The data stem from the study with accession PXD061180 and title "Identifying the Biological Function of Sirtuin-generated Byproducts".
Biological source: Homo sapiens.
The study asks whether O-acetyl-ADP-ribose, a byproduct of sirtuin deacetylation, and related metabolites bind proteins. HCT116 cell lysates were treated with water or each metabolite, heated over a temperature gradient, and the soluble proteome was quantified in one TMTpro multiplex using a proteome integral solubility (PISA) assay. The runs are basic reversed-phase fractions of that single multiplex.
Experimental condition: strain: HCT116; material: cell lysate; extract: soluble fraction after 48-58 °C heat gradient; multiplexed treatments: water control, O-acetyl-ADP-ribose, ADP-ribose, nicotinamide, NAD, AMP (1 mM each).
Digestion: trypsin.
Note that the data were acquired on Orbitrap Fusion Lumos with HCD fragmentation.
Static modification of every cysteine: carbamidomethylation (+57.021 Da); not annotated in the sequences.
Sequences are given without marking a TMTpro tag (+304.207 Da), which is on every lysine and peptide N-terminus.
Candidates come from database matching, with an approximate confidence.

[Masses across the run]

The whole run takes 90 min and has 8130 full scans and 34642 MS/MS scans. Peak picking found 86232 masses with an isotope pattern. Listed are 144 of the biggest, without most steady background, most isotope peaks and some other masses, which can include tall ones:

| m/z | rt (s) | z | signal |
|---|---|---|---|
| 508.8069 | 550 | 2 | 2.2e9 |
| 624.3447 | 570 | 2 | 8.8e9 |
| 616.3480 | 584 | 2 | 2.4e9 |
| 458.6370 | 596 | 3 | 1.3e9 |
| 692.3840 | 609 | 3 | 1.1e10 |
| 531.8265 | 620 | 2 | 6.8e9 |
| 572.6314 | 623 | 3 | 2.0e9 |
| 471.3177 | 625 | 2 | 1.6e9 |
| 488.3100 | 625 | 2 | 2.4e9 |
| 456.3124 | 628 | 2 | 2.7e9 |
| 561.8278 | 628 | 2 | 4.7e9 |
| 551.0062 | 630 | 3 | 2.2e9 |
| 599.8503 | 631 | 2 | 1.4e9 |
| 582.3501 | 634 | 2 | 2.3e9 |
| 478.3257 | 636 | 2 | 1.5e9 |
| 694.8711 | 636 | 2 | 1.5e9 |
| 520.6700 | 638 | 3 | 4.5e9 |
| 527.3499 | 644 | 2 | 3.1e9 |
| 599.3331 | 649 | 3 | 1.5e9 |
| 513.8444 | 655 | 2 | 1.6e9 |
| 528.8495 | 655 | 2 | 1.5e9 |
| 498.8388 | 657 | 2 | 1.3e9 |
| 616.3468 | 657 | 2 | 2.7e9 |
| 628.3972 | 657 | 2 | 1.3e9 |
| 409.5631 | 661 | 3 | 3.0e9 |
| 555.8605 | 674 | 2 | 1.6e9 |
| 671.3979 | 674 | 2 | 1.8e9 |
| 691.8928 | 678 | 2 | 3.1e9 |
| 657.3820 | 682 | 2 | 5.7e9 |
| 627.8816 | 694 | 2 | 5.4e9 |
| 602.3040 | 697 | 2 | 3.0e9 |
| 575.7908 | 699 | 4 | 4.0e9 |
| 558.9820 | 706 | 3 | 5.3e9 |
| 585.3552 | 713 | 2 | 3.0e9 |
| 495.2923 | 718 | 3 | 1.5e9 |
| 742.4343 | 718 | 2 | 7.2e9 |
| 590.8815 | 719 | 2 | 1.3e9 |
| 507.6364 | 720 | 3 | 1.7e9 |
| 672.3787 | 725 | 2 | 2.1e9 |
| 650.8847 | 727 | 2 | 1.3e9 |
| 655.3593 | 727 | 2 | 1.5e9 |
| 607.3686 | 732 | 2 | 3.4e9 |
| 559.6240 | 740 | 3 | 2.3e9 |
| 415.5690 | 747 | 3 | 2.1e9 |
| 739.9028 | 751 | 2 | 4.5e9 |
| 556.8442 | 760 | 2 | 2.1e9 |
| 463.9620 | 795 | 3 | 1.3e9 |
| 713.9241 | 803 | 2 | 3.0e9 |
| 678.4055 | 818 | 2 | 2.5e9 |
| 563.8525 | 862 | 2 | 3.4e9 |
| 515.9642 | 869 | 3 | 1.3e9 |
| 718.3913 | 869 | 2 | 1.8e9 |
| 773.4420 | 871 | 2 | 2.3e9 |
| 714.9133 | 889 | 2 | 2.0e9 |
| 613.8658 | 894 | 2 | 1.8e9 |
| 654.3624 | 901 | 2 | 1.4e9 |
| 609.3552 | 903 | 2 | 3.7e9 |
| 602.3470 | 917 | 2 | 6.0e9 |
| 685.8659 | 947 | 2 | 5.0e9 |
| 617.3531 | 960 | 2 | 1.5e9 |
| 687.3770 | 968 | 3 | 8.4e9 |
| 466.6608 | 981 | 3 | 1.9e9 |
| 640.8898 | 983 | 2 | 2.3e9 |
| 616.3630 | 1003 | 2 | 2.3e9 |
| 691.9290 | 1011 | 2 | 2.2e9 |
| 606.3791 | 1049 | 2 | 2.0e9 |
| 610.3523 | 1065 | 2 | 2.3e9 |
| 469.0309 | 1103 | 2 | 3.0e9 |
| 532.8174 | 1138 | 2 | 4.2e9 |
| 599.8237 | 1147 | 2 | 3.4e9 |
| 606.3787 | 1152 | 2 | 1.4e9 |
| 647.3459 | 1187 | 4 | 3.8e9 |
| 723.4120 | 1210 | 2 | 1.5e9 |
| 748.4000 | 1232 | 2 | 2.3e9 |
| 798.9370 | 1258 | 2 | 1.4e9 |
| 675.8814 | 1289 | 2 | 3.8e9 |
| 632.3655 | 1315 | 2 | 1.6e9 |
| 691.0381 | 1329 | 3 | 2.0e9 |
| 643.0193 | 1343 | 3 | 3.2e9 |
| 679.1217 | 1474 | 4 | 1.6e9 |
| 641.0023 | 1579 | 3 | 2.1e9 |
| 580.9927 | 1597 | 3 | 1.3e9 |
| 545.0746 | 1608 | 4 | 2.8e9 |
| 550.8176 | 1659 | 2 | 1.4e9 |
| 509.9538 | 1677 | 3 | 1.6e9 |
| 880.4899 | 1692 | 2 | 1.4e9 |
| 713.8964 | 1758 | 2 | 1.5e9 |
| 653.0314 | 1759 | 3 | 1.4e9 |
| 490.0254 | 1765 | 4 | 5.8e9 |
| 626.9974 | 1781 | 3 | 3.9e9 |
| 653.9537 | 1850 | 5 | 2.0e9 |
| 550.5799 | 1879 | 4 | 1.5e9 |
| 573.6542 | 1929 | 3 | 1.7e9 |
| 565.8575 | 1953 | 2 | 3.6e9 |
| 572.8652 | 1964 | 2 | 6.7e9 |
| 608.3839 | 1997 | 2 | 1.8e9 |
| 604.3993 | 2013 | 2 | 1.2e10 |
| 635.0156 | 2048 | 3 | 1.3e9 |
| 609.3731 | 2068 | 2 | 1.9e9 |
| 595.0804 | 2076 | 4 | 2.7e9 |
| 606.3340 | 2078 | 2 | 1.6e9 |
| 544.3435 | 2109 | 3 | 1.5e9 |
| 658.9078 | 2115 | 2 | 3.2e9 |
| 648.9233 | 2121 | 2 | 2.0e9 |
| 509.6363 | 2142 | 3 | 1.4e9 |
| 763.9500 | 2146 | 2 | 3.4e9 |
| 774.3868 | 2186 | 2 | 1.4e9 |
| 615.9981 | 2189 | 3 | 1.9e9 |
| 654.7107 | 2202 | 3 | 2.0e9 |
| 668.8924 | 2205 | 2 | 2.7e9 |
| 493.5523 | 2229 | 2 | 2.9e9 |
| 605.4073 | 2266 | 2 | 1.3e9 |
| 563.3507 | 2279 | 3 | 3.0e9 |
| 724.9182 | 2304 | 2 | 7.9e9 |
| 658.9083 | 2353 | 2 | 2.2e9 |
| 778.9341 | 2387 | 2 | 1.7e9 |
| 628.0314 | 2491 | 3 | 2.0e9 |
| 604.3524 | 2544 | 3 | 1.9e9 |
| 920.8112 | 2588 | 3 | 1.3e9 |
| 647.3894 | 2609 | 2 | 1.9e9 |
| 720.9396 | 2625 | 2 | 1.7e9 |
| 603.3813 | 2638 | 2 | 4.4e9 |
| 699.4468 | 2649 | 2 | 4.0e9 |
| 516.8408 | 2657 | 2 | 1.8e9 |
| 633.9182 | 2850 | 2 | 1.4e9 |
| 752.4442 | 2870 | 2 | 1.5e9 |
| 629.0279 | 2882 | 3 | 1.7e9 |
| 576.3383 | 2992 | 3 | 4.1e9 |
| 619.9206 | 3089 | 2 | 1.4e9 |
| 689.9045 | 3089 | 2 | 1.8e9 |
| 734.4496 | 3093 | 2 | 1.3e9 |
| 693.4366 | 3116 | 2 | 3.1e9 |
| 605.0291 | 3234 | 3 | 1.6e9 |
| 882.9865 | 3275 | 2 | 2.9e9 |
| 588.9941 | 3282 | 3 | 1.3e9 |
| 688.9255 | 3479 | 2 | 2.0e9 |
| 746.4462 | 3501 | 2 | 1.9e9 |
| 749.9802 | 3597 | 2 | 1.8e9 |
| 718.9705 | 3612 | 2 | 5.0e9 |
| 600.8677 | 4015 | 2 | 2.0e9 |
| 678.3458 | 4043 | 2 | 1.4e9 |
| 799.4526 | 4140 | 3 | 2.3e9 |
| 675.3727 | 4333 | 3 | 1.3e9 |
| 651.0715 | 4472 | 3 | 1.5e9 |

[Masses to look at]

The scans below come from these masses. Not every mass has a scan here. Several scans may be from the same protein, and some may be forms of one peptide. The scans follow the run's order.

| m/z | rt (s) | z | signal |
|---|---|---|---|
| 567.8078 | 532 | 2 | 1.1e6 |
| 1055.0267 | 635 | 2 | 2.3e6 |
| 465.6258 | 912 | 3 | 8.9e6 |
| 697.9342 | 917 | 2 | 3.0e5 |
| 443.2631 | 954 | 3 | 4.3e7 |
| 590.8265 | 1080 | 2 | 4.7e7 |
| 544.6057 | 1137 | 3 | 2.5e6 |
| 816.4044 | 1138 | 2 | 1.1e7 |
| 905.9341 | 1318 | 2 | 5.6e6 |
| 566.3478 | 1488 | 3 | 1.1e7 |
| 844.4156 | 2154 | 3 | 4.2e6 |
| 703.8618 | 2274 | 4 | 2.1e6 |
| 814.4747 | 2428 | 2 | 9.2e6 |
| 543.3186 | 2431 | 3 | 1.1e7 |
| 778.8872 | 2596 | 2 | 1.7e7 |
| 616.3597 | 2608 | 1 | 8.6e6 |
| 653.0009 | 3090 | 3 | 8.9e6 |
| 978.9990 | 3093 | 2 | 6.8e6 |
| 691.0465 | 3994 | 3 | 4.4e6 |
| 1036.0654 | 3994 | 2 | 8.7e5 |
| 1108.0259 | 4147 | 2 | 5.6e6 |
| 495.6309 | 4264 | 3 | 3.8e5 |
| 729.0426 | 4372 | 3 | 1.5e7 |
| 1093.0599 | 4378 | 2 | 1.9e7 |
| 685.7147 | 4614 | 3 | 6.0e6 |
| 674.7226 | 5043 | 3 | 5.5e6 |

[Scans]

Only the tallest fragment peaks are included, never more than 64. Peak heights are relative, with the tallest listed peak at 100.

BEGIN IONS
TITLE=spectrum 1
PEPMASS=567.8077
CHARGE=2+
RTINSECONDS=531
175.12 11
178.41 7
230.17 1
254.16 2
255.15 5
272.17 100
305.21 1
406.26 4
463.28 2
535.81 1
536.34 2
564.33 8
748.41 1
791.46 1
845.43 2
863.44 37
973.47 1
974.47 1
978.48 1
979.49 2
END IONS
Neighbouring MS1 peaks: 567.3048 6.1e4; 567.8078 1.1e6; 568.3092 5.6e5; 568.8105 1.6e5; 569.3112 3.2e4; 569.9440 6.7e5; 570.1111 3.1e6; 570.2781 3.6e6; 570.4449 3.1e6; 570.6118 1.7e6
Candidates, best first:
1. TGTPSDPR: very high
Source protein: Catenin delta-1 (CTNND1, O60716)
Assigned peaks: [(175.12, "y1"), (272.17, "y2"), (406.26, "b1"), (463.28, "b2"), (564.33, "b3"), (748.41, "b5"), (863.44, "b6"), (254.16, "y2-H2O"), (255.15, "y2-NH3"), (845.43, "b6-H2O"), (536.34, "a3"), (305.21, "tag ion")]

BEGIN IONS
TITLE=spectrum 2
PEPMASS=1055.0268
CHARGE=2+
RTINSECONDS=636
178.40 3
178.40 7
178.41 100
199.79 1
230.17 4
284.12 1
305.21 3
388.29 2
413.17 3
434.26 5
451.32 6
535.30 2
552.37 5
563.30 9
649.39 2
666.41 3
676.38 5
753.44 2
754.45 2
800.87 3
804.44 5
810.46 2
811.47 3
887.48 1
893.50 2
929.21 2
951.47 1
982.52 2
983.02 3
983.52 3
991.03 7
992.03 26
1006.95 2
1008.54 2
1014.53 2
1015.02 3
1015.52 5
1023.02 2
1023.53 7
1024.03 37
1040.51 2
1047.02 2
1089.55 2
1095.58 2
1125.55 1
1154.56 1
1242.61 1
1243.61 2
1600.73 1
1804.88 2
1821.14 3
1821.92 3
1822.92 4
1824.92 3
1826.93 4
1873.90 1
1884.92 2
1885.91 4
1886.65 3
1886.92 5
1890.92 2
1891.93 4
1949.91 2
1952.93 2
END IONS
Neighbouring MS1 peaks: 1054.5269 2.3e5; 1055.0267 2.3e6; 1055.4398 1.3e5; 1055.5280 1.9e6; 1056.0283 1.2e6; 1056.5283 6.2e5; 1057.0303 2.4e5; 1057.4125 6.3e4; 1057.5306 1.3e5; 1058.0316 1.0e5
Candidates, best first:
1. EEIQM[Oxidation]SNM[Oxidation]GSNTK: high
Source protein: Catenin delta-1 (CTNND1, O60716)
Assigned peaks: [(451.32, "y1"), (552.37, "y2"), (666.41, "y3"), (753.44, "y4"), (810.46, "y5"), (434.26, "b1"), (563.30, "b2"), (676.38, "b3"), (804.44, "b4"), (951.47, "b5"), (893.50, "y6-CH4SO"), (887.48, "b5-CH4SO"), (535.30, "a2"), (1023.02, "parent-CH4SO^2"), (305.21, "tag ion")]

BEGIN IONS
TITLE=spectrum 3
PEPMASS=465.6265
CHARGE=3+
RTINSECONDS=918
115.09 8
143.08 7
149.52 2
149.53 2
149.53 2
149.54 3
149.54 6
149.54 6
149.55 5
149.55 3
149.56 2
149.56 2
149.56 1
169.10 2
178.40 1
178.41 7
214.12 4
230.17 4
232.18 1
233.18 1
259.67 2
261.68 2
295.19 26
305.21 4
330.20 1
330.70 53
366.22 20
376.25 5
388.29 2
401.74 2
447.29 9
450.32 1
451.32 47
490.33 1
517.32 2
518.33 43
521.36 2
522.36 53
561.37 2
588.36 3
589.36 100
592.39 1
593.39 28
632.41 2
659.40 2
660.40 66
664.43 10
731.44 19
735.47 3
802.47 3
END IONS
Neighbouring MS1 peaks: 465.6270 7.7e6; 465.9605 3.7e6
Candidates, best first:
1. AAAAAAAAAK: very high
Source protein: Large ribosomal subunit protein eL14 (RPL14, P50914) (or a close relative)
Assigned peaks: [(451.32, "y1"), (522.36, "y2"), (261.68, "y2^2"), (593.39, "y3"), (664.43, "y4"), (735.47, "y5"), (376.25, "b1"), (447.29, "b2"), (518.33, "b3"), (589.36, "b4"), (660.40, "b5"), (731.44, "b6"), (802.47, "b7"), (490.33, "a3"), (561.37, "a4"), (632.41, "a5"), (115.09, "int. AA-CO"), (143.08, "int. AA"), (214.12, "int. AAA"), (305.21, "tag ion")]

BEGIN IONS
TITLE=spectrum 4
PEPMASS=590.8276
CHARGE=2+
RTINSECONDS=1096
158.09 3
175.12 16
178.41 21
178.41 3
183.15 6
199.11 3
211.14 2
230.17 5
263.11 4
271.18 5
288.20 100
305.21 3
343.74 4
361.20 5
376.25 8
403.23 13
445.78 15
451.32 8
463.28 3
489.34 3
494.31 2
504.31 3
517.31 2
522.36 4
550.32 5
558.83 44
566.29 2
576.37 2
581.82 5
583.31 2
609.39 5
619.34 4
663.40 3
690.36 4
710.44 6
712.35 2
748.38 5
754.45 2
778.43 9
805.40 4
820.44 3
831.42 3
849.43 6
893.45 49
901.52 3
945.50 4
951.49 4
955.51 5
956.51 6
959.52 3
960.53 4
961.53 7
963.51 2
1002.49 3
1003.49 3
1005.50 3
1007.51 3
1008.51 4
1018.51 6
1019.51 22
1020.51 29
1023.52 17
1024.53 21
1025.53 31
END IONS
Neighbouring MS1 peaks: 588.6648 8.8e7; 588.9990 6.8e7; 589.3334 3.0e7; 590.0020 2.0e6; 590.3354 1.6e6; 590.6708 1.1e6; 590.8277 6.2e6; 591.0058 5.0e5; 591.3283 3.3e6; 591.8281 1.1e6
Candidates, best first:
1. ASSLDDLR: very high
Source protein: 28S rRNA (cytosine-C(5))-methyltransferase (NSUN5, Q96P11)
Assigned peaks: [(175.12, "y1"), (288.20, "y2"), (403.23, "y3"), (805.40, "y7"), (376.25, "b1"), (463.28, "b2"), (550.32, "b3"), (663.40, "b4"), (778.43, "b5"), (893.45, "b6"), (158.09, "y1-NH3"), (271.18, "y2-NH3"), (581.82, "parent-H2O^2"), (305.21, "tag ion")]

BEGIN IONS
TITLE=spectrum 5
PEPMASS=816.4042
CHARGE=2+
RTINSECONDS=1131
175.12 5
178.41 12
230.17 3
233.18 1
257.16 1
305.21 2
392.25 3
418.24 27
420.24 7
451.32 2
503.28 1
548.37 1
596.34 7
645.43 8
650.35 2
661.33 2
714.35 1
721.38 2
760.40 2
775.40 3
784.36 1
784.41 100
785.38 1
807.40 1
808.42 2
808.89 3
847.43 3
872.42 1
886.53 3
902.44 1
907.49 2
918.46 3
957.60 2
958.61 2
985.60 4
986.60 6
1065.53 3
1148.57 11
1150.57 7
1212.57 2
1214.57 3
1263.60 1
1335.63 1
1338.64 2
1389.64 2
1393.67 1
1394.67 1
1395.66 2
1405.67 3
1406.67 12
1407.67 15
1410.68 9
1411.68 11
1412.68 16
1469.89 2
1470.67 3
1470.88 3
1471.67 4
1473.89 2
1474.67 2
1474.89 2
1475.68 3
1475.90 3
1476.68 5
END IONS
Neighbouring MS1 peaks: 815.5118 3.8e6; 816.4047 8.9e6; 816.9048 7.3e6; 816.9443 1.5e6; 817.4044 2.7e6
Candidates, best first:
1. DM[Oxidation]FASVGADGSVR: very high
Source protein: DDB1- and CUL4-associated factor 7 (DCAF7, P61962)
Assigned peaks: [(175.12, "y1"), (418.24, "y4"), (661.33, "y7"), (760.40, "y8"), (847.43, "y9"), (918.46, "y10"), (1065.53, "y11"), (1212.57, "y12"), (420.24, "b1"), (714.35, "b3"), (785.38, "b4"), (872.42, "b5"), (1214.57, "b9"), (257.16, "y2-NH3"), (1148.57, "y12-CH4SO"), (503.28, "b2-CH4SO"), (650.35, "b3-CH4SO"), (721.38, "b4-CH4SO"), (808.42, "b5-CH4SO"), (907.49, "b6-CH4SO"), (1150.57, "b9-CH4SO"), (392.25, "a1"), (784.41, "parent-CH4SO^2"), (807.40, "parent-H2O^2"), (305.21, "tag ion")]

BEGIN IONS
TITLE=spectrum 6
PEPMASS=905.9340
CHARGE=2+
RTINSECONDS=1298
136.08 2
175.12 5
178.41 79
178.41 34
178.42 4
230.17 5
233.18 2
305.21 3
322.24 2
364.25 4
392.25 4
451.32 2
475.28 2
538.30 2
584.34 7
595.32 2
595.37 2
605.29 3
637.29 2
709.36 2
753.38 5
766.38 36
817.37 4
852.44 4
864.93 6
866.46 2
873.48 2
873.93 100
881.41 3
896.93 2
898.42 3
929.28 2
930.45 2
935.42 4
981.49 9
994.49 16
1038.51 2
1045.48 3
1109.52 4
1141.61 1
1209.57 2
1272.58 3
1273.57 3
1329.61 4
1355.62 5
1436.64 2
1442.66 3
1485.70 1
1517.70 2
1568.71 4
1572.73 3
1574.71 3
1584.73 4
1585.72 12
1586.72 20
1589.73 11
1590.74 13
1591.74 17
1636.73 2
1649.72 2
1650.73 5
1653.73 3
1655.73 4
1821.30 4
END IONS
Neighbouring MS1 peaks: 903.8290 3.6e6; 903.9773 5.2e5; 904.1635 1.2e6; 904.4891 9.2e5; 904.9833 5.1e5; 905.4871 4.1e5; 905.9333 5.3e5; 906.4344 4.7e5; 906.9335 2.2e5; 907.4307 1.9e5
Candidates, best first:
1. SM[Oxidation]YDLDGNGYISR: very high
Source protein: Hippocalcin-like protein 1 (HPCAL1, P37235) (or a close relative)
Assigned peaks: [(175.12, "y1"), (538.30, "y4"), (595.32, "y5"), (709.36, "y6"), (766.38, "y7"), (881.41, "y8"), (994.49, "y9"), (1109.52, "y10"), (1272.58, "y11"), (392.25, "b1"), (817.37, "b4"), (930.45, "b5"), (1045.48, "b6"), (1273.57, "b9"), (1436.64, "b10"), (1636.73, "b12"), (1355.62, "y12-CH4SO"), (475.28, "b2-CH4SO"), (753.38, "b4-CH4SO"), (866.46, "b5-CH4SO"), (981.49, "b6-CH4SO"), (1209.57, "b9-CH4SO"), (364.25, "a1"), (873.93, "parent-CH4SO^2"), (896.93, "parent-H2O^2"), (136.08, "imm. Y"), (305.21, "tag ion")]

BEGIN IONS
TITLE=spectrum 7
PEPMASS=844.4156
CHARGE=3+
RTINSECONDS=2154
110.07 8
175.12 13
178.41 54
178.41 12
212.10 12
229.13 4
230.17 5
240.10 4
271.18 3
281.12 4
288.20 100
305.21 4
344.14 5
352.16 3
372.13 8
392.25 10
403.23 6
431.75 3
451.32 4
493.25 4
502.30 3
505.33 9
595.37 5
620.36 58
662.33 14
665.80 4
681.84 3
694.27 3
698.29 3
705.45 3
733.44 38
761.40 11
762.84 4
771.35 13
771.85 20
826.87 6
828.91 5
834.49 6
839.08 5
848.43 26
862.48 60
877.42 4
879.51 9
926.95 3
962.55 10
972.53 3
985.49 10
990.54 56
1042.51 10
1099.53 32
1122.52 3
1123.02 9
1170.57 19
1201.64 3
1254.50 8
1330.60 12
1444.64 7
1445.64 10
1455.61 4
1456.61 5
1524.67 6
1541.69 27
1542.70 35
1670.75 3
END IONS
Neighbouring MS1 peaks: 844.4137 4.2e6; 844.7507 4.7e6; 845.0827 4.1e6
Candidates, best first:
1. SIDLEQPNCAGGHSVCVDLR: very high
Source protein: Integrin alpha-7 (ITGA7, Q13683)
Assigned peaks: [(175.12, "y1"), (288.20, "y2"), (403.23, "y3"), (502.30, "y4"), (662.33, "y5"), (761.40, "y6"), (848.43, "y7"), (985.49, "y8"), (493.25, "y8^2"), (1042.51, "y9"), (1099.53, "y10"), (1170.57, "y11"), (1330.60, "y12"), (665.80, "y12^2"), (1444.64, "y13"), (1541.69, "y14"), (771.35, "y14^2"), (392.25, "b1"), (505.33, "b2"), (620.36, "b3"), (733.44, "b4"), (862.48, "b5"), (990.54, "b6"), (1201.64, "b8"), (1122.52, "b18^2"), (271.18, "y2-NH3"), (1524.67, "y14-NH3"), (762.84, "y14-NH3^2"), (826.87, "y15-NH3^2"), (972.53, "b6-H2O"), (877.42, "b14-NH3^2"), (926.95, "b15-NH3^2"), (705.45, "a4"), (834.49, "a5"), (962.55, "a6"), (212.10, "int. PN"), (372.13, "int. PNC"), (110.07, "imm. H"), (305.21, "tag ion"), (771.85, "y14^2 13C"), (1445.64, "y13 13C"), (1542.70, "y14 13C")]

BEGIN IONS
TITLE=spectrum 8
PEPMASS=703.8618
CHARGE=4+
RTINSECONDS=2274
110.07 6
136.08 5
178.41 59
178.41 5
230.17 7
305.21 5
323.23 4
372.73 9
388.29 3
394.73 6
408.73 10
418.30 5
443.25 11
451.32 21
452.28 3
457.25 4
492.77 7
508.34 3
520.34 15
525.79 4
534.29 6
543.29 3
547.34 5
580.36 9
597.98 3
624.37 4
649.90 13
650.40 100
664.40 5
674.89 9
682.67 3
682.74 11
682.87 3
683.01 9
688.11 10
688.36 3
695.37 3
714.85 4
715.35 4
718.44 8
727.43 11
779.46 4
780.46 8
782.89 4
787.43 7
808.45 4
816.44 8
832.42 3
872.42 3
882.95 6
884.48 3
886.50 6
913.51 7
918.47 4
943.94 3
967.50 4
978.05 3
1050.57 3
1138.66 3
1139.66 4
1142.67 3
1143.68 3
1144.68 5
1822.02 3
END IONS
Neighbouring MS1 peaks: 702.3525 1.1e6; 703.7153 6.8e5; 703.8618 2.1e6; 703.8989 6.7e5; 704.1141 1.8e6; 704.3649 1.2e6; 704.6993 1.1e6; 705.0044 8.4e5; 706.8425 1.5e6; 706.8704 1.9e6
Candidates, best first:
1. IEAM[Oxidation]DPATVEQQEHWFEK: very high
Source protein: OTU domain-containing protein 5 (OTUD5, Q96G74)
Assigned peaks: [(451.32, "y1"), (580.36, "y2"), (727.43, "y3"), (913.51, "y4"), (1050.57, "y5"), (525.79, "y5^2"), (782.89, "y9^2"), (832.42, "y10^2"), (882.95, "y11^2"), (918.47, "y12^2"), (418.30, "b1"), (547.34, "b2"), (816.44, "b5-CH4SO"), (110.07, "imm. H"), (305.21, "tag ion")]

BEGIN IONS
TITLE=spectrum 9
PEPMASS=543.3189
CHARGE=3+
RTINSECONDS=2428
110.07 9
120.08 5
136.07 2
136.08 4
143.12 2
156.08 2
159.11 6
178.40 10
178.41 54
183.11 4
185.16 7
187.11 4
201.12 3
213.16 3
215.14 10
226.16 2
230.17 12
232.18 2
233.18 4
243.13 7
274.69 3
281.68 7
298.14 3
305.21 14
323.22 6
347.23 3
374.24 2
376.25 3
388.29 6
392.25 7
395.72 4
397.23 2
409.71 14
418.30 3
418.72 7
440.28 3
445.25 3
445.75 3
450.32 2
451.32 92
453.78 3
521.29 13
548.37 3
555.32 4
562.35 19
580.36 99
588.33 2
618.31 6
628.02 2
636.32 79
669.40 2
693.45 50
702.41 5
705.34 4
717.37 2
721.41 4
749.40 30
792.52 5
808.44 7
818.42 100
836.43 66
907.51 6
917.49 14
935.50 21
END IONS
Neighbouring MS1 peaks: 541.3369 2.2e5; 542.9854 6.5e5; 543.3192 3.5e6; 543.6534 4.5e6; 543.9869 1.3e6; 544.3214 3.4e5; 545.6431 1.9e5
Candidates, best first:
1. SEDLSVLEK: very high
Source protein: G patch domain-containing protein 11 (GPATCH11, Q8N954)
Assigned peaks: [(451.32, "y1"), (226.16, "y1^2"), (580.36, "y2"), (693.45, "y3"), (347.23, "y3^2"), (792.52, "y4"), (392.25, "b1"), (521.29, "b2"), (636.32, "b3"), (749.40, "b4"), (836.43, "b5"), (935.50, "b6"), (562.35, "y2-H2O"), (281.68, "y2-H2O^2"), (618.31, "b3-H2O"), (818.42, "b5-H2O"), (917.49, "b6-H2O"), (721.41, "a4"), (808.44, "a5"), (907.51, "a6"), (159.11, "int. SV-CO"), (183.11, "int. LS-H2O"), (185.16, "int. VL-CO"), (187.11, "int. SV"), (201.12, "int. LS"), (213.16, "int. VL"), (215.14, "int. LE-CO"), (243.13, "int. LE"), (305.21, "tag ion")]

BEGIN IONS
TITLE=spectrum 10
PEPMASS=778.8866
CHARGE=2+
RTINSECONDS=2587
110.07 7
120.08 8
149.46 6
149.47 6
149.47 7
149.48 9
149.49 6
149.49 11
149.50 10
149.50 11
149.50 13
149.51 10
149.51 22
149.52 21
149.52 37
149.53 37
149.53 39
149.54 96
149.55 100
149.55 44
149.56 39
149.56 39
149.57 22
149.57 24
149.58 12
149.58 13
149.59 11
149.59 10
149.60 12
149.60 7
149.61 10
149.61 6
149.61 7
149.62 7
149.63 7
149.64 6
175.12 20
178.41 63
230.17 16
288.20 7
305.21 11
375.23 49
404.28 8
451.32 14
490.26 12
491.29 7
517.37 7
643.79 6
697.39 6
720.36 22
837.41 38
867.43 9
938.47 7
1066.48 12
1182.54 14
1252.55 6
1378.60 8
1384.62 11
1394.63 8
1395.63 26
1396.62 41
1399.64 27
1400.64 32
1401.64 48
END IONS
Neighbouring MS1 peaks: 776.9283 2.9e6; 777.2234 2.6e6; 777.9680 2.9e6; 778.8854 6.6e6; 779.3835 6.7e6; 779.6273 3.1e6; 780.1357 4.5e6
Candidates, best first:
1. WNDFAEDSLR: very high
Source protein: Dynamin-like GTPase OPA1, mitochondrial (OPA1, O60313)
Assigned peaks: [(175.12, "y1"), (288.20, "y2"), (375.23, "y3"), (490.26, "y4"), (837.41, "y7"), (1066.48, "y9"), (491.29, "b1"), (720.36, "b3"), (867.43, "b4"), (938.47, "b5"), (1182.54, "b7"), (1252.55, "b8-NH3"), (120.08, "imm. F"), (305.21, "tag ion")]

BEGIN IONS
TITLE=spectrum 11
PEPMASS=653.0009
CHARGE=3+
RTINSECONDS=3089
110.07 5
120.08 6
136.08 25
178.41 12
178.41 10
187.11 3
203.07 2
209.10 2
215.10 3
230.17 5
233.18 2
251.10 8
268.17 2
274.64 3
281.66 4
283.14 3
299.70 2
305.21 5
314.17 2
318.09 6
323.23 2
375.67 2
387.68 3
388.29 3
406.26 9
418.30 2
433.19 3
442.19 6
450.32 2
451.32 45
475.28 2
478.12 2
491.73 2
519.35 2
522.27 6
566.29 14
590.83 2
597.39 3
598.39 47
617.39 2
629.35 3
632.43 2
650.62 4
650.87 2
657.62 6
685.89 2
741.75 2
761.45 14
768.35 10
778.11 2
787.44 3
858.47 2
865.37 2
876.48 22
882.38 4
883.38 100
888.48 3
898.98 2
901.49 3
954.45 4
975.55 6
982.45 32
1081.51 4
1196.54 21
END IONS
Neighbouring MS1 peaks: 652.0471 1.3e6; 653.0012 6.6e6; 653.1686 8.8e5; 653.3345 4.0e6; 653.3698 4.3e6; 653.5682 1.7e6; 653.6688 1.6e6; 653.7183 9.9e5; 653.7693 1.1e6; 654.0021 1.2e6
Candidates, best first:
1. TCSDDVVDYFK: very high
Source protein: 28S rRNA (cytosine-C(5))-methyltransferase (NSUN5, Q96P11)
Assigned peaks: [(451.32, "y1"), (598.39, "y2"), (299.70, "y2^2"), (761.45, "y3"), (876.48, "y4"), (975.55, "y5"), (406.26, "b1"), (566.29, "b2"), (768.35, "b4"), (883.38, "b5"), (982.45, "b6"), (1081.51, "b7"), (1196.54, "b8"), (858.47, "y4-H2O"), (865.37, "b5-H2O"), (954.45, "a6"), (187.11, "int. DV-CO"), (203.07, "int. SD"), (215.10, "int. DV"), (314.17, "int. DVV"), (318.09, "int. SDD"), (478.12, "int. CSDD"), (120.08, "imm. F"), (136.08, "imm. Y"), (305.21, "tag ion")]

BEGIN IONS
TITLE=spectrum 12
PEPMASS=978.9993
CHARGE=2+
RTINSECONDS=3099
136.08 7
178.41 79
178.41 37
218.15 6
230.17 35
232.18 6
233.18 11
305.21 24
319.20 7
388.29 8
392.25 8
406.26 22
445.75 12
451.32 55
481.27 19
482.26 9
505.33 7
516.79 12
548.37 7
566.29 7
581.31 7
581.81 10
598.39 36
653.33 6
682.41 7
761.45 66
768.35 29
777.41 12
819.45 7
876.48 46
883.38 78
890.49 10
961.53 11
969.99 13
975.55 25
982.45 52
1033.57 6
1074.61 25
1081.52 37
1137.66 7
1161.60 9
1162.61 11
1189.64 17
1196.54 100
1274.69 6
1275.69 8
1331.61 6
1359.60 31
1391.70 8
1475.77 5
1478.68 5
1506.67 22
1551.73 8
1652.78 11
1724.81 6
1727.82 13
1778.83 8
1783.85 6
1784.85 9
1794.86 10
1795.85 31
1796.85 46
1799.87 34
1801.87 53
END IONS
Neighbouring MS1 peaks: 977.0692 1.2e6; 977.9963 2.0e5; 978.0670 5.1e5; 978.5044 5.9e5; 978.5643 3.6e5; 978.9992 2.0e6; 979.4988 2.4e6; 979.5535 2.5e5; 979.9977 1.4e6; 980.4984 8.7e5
Same neutral mass as scan 11, at another charge and at about the same time. The peaks in common include scan 11's b6, b7, b8, y1, y2, y3, y4 and y5.
Candidates, best first:
1. TCSDDVVDYFK: very high
Source protein: 28S rRNA (cytosine-C(5))-methyltransferase (NSUN5, Q96P11)
Assigned peaks: [(451.32, "y1"), (598.39, "y2"), (761.45, "y3"), (876.48, "y4"), (975.55, "y5"), (1074.61, "y6"), (1189.64, "y7"), (1391.70, "y9"), (1551.73, "y10"), (406.26, "b1"), (566.29, "b2"), (653.33, "b3"), (768.35, "b4"), (883.38, "b5"), (982.45, "b6"), (1081.52, "b7"), (1196.54, "b8"), (1359.60, "b9"), (1506.67, "b10"), (1331.61, "a9"), (1478.68, "a10"), (969.99, "parent-H2O^2"), (136.08, "imm. Y"), (305.21, "tag ion")]

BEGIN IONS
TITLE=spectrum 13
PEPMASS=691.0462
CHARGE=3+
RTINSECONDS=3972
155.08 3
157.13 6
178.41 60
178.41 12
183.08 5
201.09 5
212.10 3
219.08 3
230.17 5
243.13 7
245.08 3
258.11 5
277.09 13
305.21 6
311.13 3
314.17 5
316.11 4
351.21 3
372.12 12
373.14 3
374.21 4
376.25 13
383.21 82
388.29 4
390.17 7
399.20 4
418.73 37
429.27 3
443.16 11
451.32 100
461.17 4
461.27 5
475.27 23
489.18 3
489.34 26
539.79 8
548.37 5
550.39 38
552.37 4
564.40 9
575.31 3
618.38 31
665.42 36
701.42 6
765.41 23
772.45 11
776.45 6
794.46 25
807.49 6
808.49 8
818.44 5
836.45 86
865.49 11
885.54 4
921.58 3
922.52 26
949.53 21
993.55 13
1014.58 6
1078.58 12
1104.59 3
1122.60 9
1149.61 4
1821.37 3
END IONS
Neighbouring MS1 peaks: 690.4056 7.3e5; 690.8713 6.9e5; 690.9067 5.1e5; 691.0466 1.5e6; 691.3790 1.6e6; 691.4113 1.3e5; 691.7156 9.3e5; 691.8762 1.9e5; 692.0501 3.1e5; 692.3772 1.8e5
Candidates, best first:
1. ALEM[Oxidation]AIEAGAEDVK: very high
Source protein: Translational activator of cytochrome c oxidase 1 (TACO1, Q9BSH4)
Assigned peaks: [(451.32, "y1"), (550.39, "y2"), (665.42, "y3"), (794.46, "y4"), (865.49, "y5"), (922.52, "y6"), (993.55, "y7"), (1122.60, "y8"), (376.25, "b1"), (489.34, "b2"), (618.38, "b3"), (765.41, "b4"), (836.45, "b5"), (949.53, "b6"), (1078.58, "b7"), (1149.61, "b8"), (776.45, "y4-H2O"), (1104.59, "y8-H2O"), (701.42, "b4-CH4SO"), (772.45, "b5-CH4SO"), (818.44, "b5-H2O"), (885.54, "b6-CH4SO"), (1014.58, "b7-CH4SO"), (183.08, "int. EA-H2O"), (201.09, "int. EA"), (219.08, "int. M[Oxidation]A"), (243.13, "int. LE"), (245.08, "int. ED"), (258.11, "int. EAG"), (277.09, "int. EM[Oxidation]"), (314.17, "int. AIE"), (316.11, "int. AED"), (373.14, "int. GAED"), (390.17, "int. LEM[Oxidation]"), (305.21, "tag ion")]

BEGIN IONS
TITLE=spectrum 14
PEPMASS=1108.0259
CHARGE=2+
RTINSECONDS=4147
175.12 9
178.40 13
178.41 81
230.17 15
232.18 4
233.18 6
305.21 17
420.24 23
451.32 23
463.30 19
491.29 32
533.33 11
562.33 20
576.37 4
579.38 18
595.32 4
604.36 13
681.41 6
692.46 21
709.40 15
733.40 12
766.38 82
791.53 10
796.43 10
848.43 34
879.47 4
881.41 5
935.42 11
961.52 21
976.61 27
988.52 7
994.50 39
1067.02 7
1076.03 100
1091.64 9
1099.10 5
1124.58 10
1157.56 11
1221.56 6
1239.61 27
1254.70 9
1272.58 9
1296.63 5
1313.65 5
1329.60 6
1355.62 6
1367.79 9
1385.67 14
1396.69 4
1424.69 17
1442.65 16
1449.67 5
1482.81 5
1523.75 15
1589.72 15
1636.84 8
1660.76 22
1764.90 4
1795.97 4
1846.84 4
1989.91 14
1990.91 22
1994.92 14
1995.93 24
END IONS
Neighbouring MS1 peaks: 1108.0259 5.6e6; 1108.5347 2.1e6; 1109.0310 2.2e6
Relative to scan 6, the neutral mass is about 404.18 Da heavier. Recurring here: that scan's y1, y5, y7, y8, y9 and y11. Moved by the same mass: that scan's b1 to 796.43 (b4 here), b4 to 1221.56 (b7 here), b6 to 1449.67 (b9 here).
Candidates, best first:
1. WAFSM[Oxidation]YDLDGNGYISR: very high
Source protein: Hippocalcin-like protein 1 (HPCAL1, P37235) (or a close relative)
Assigned peaks: [(175.12, "y1"), (595.32, "y5"), (766.38, "y7"), (881.41, "y8"), (994.50, "y9"), (1272.58, "y11"), (491.29, "b1"), (562.33, "b2"), (709.40, "b3"), (796.43, "b4"), (1221.56, "b7"), (1449.67, "b9"), (1355.62, "y12-CH4SO"), (1442.65, "y13-CH4SO"), (1589.72, "y14-CH4SO"), (1660.76, "y15-CH4SO"), (879.47, "b5-CH4SO"), (1157.56, "b7-CH4SO"), (1385.67, "b9-CH4SO"), (463.30, "a1"), (681.41, "a3"), (1076.03, "parent-CH4SO^2"), (305.21, "tag ion")]

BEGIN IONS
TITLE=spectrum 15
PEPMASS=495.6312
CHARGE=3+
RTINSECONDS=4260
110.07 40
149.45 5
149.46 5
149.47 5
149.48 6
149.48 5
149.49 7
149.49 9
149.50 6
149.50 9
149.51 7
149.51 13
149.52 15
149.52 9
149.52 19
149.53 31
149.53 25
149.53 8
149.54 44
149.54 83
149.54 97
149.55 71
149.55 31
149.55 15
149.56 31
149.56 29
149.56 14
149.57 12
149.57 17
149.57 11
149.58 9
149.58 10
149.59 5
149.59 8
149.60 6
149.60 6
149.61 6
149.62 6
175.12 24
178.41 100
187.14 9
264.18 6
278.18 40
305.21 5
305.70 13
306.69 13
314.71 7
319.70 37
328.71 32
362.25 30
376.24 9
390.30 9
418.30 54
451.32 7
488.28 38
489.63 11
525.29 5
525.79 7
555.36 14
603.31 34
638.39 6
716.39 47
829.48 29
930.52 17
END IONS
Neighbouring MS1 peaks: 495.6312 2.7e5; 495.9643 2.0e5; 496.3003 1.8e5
Candidates, best first:
1. IHTLLDALER: very high
Source protein: Tumor necrosis factor receptor superfamily member 10A (TNFRSF10A, O00220)
Assigned peaks: [(175.12, "y1"), (488.28, "y4"), (603.31, "y5"), (716.39, "y6"), (829.48, "y7"), (930.52, "y8"), (418.30, "b1"), (555.36, "b2"), (278.18, "b2^2"), (328.71, "b3^2"), (525.29, "y9-H2O^2"), (319.70, "b3-H2O^2"), (376.24, "b4-H2O^2"), (390.30, "a1"), (489.63, "parent-H2O^3"), (110.07, "imm. H"), (305.21, "tag ion"), (525.79, "y9-H2O^2 13C")]

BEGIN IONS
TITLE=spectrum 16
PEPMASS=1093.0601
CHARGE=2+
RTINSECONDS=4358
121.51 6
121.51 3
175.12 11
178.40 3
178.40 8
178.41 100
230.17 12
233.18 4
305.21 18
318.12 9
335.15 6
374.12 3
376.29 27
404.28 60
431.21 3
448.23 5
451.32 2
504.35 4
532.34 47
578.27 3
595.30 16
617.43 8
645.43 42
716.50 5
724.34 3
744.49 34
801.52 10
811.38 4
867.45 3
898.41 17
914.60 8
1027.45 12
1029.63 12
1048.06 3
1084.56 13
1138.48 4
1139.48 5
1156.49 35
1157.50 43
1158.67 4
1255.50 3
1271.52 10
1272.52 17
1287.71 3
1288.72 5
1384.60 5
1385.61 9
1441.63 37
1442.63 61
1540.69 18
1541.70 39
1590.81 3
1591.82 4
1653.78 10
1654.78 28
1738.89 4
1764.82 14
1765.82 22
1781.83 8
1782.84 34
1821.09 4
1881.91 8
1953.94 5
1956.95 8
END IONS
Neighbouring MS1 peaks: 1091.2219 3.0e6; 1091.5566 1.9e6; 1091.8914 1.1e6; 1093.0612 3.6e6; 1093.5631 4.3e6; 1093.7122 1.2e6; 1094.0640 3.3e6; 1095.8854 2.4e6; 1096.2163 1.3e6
Candidates, best first:
1. VQLVGLDEESSEFICR: very high
Source protein: DDB1- and CUL4-associated factor 7 (DCAF7, P61962)
Assigned peaks: [(175.12, "y1"), (335.15, "y2"), (448.23, "y3"), (595.30, "y4"), (724.34, "y5"), (811.38, "y6"), (898.41, "y7"), (1027.45, "y8"), (1156.49, "y9"), (1271.52, "y10"), (1384.60, "y11"), (1441.63, "y12"), (1540.69, "y13"), (1653.78, "y14"), (1781.83, "y15"), (404.28, "b1"), (532.34, "b2"), (645.43, "b3"), (744.49, "b4"), (801.52, "b5"), (914.60, "b6"), (1029.63, "b7"), (1158.67, "b8"), (1287.71, "b9"), (1590.81, "b12"), (318.12, "y2-NH3"), (431.21, "y3-NH3"), (578.27, "y4-NH3"), (1138.48, "y9-H2O"), (1764.82, "y15-NH3"), (376.29, "a1"), (504.35, "a2"), (617.43, "a3"), (716.50, "a4"), (1084.56, "parent-NH3^2"), (374.12, "int. DEE"), (305.21, "tag ion"), (1139.48, "y9-H2O 13C"), (1157.50, "y9 13C"), (1385.61, "y11 13C"), (1442.63, "y12 13C"), (1591.82, "b12 13C"), (1765.82, "y15-NH3 13C")]

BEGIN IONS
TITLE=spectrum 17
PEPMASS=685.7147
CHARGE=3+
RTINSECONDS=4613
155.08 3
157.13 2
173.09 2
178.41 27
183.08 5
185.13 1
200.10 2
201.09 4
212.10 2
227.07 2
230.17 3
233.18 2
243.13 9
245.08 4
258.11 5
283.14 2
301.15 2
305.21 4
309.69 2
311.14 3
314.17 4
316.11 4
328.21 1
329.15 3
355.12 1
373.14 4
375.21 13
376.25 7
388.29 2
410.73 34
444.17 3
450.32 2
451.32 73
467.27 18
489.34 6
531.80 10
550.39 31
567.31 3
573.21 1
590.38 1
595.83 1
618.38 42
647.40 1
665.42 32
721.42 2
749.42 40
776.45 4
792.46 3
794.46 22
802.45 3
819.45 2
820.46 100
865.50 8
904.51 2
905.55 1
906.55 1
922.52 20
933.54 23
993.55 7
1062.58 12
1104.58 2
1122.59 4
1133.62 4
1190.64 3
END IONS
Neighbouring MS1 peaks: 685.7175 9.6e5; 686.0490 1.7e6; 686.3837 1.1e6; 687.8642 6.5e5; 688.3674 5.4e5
Against scan 13, this peptide measures about 15.99 Da lighter. Shared peaks include that scan's y1, y2, y3, y4, y5, y6, y7 and y8. Shifted by that mass: scan 13's b4 to 749.42, b5 to 820.46, b6 to 933.54, b7 to 1062.58, b8 to 1133.62.
Candidates, best first:
1. ALEMAIEAGAEDVK: very high
Source protein: Translational activator of cytochrome c oxidase 1 (TACO1, Q9BSH4)
Assigned peaks: [(451.32, "y1"), (550.39, "y2"), (665.42, "y3"), (794.46, "y4"), (865.50, "y5"), (922.52, "y6"), (993.55, "y7"), (1122.59, "y8"), (376.25, "b1"), (489.34, "b2"), (618.38, "b3"), (749.42, "b4"), (820.46, "b5"), (933.54, "b6"), (1062.58, "b7"), (1133.62, "b8"), (1190.64, "b9"), (647.40, "y3-H2O"), (776.45, "y4-H2O"), (904.51, "y6-H2O"), (1104.58, "y8-H2O"), (802.45, "b5-H2O"), (590.38, "a3"), (721.42, "a4"), (792.46, "a5"), (905.55, "a6"), (157.13, "int. AI-CO"), (173.09, "int. EA-CO"), (183.08, "int. EA-H2O"), (185.13, "int. AI"), (200.10, "int. AGA"), (201.09, "int. EA"), (227.07, "int. ED-H2O"), (243.13, "int. LE"), (245.08, "int. ED"), (258.11, "int. EAG"), (314.17, "int. AIE"), (316.11, "int. AED"), (329.15, "int. EAGA"), (373.14, "int. GAED"), (305.21, "tag ion"), (906.55, "a6 13C")]

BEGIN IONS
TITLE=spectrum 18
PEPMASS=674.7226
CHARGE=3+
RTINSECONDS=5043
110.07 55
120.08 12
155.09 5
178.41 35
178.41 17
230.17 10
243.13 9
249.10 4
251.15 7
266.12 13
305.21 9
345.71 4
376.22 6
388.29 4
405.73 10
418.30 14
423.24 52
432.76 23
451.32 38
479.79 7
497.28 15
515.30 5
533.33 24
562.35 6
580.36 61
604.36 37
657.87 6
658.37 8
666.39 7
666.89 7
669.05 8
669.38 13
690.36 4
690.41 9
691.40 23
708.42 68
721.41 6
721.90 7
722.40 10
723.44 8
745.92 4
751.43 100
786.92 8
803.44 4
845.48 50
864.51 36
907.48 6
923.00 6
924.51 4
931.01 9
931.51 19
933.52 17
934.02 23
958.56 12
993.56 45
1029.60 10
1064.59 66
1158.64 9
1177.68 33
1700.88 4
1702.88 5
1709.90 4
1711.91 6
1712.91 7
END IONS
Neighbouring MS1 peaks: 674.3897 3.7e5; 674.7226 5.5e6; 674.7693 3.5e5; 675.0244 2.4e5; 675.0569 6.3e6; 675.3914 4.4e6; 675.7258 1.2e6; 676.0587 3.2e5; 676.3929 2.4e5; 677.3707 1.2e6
Candidates, best first:
1. LDAFIEALHQEK: very high
Source protein: Dynamin-like GTPase OPA1, mitochondrial (OPA1, O60313)
Assigned peaks: [(451.32, "y1"), (580.36, "y2"), (708.42, "y3"), (845.48, "y4"), (423.24, "y4^2"), (958.56, "y5"), (479.79, "y5^2"), (1029.60, "y6"), (515.30, "y6^2"), (1158.64, "y7"), (497.28, "y10^3"), (418.30, "b1"), (533.33, "b2"), (604.36, "b3"), (751.43, "b4"), (864.51, "b5"), (993.56, "b6"), (1064.59, "b7"), (1177.68, "b8"), (657.87, "b9^2"), (721.90, "b10^2"), (562.35, "y2-H2O"), (690.41, "y3-H2O"), (691.40, "y3-NH3"), (345.71, "y3-H2O^2"), (723.44, "a4"), (669.05, "parent-NH3^3"), (243.13, "int. IE"), (251.15, "int. LH"), (266.12, "int. HQ"), (110.07, "imm. H"), (120.08, "imm. F"), (305.21, "tag ion"), (658.37, "b9^2 13C"), (669.38, "parent-NH3^3 13C"), (722.40, "b10^2 13C")]

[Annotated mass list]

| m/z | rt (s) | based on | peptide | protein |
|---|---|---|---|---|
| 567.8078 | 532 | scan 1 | TGTPSDPR | CTNND1 |
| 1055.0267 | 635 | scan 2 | EEIQM[Oxidation]SNM[Oxidation]GSNTK | CTNND1 |
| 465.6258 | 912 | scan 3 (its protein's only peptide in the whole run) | AAAAAAAAAK | RPL14 (or a close relative) (rests on one peptide) |
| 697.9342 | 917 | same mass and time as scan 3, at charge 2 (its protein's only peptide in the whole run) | AAAAAAAAAK | RPL14 (or a close relative) (rests on one peptide) |
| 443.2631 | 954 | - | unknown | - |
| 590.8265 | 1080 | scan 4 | ASSLDDLR | NSUN5 |
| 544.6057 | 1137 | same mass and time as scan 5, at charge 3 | DM[Oxidation]FASVGADGSVR | DCAF7 |
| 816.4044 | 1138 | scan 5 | DM[Oxidation]FASVGADGSVR | DCAF7 |
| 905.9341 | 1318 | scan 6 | SM[Oxidation]YDLDGNGYISR | HPCAL1 (or a close relative) |
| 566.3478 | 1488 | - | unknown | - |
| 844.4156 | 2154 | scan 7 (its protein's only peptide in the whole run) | SIDLEQPNCAGGHSVCVDLR | ITGA7 (rests on one peptide) |
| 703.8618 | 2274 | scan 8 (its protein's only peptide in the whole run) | IEAM[Oxidation]DPATVEQQEHWFEK | OTUD5 (rests on one peptide) |
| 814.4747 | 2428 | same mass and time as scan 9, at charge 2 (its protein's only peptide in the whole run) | SEDLSVLEK | GPATCH11 (rests on one peptide) |
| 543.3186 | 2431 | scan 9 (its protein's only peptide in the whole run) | SEDLSVLEK | GPATCH11 (rests on one peptide) |
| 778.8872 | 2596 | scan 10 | WNDFAEDSLR | OPA1 |
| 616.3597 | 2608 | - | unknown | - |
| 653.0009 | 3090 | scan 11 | TCSDDVVDYFK | NSUN5 |
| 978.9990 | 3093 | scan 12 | TCSDDVVDYFK | NSUN5 |
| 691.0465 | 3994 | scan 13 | ALEM[Oxidation]AIEAGAEDVK | TACO1 |
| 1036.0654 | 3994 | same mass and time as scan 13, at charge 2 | ALEM[Oxidation]AIEAGAEDVK | TACO1 |
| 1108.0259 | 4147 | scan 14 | WAFSM[Oxidation]YDLDGNGYISR | HPCAL1 (or a close relative) |
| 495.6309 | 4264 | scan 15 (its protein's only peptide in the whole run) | IHTLLDALER | TNFRSF10A (rests on one peptide) |
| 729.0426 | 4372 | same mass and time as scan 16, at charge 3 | VQLVGLDEESSEFICR | DCAF7 |
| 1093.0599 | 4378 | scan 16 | VQLVGLDEESSEFICR | DCAF7 |
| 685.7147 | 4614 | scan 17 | ALEMAIEAGAEDVK | TACO1 |
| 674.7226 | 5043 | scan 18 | LDAFIEALHQEK | OPA1 |

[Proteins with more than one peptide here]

- Scans 1 and 2: 2 peptides of Catenin delta-1 (CTNND1, O60716). These scans cover residues 308-315 and 886-898 of its 968 residues.
- Scans 4, 11 and 12: 2 peptides of 28S rRNA (cytosine-C(5))-methyltransferase (NSUN5, Q96P11). These scans cover residues 145-155 and 165-172 of its 429 residues.
- Scans 5 and 16: 2 peptides of DDB1- and CUL4-associated factor 7 (DCAF7, P61962). These scans cover residues 47-62 and 190-202 of its 342 residues.
- Scans 6 and 14: 2 peptides of Hippocalcin-like protein 1 (HPCAL1, P37235). These scans cover residues 103-118 of its 193 residues. Each could also come from a close relative.
- Scans 10 and 18: 2 peptides of Dynamin-like GTPase OPA1, mitochondrial (OPA1, O60313). These scans cover residues 714-723 and 949-960 of its 960 residues.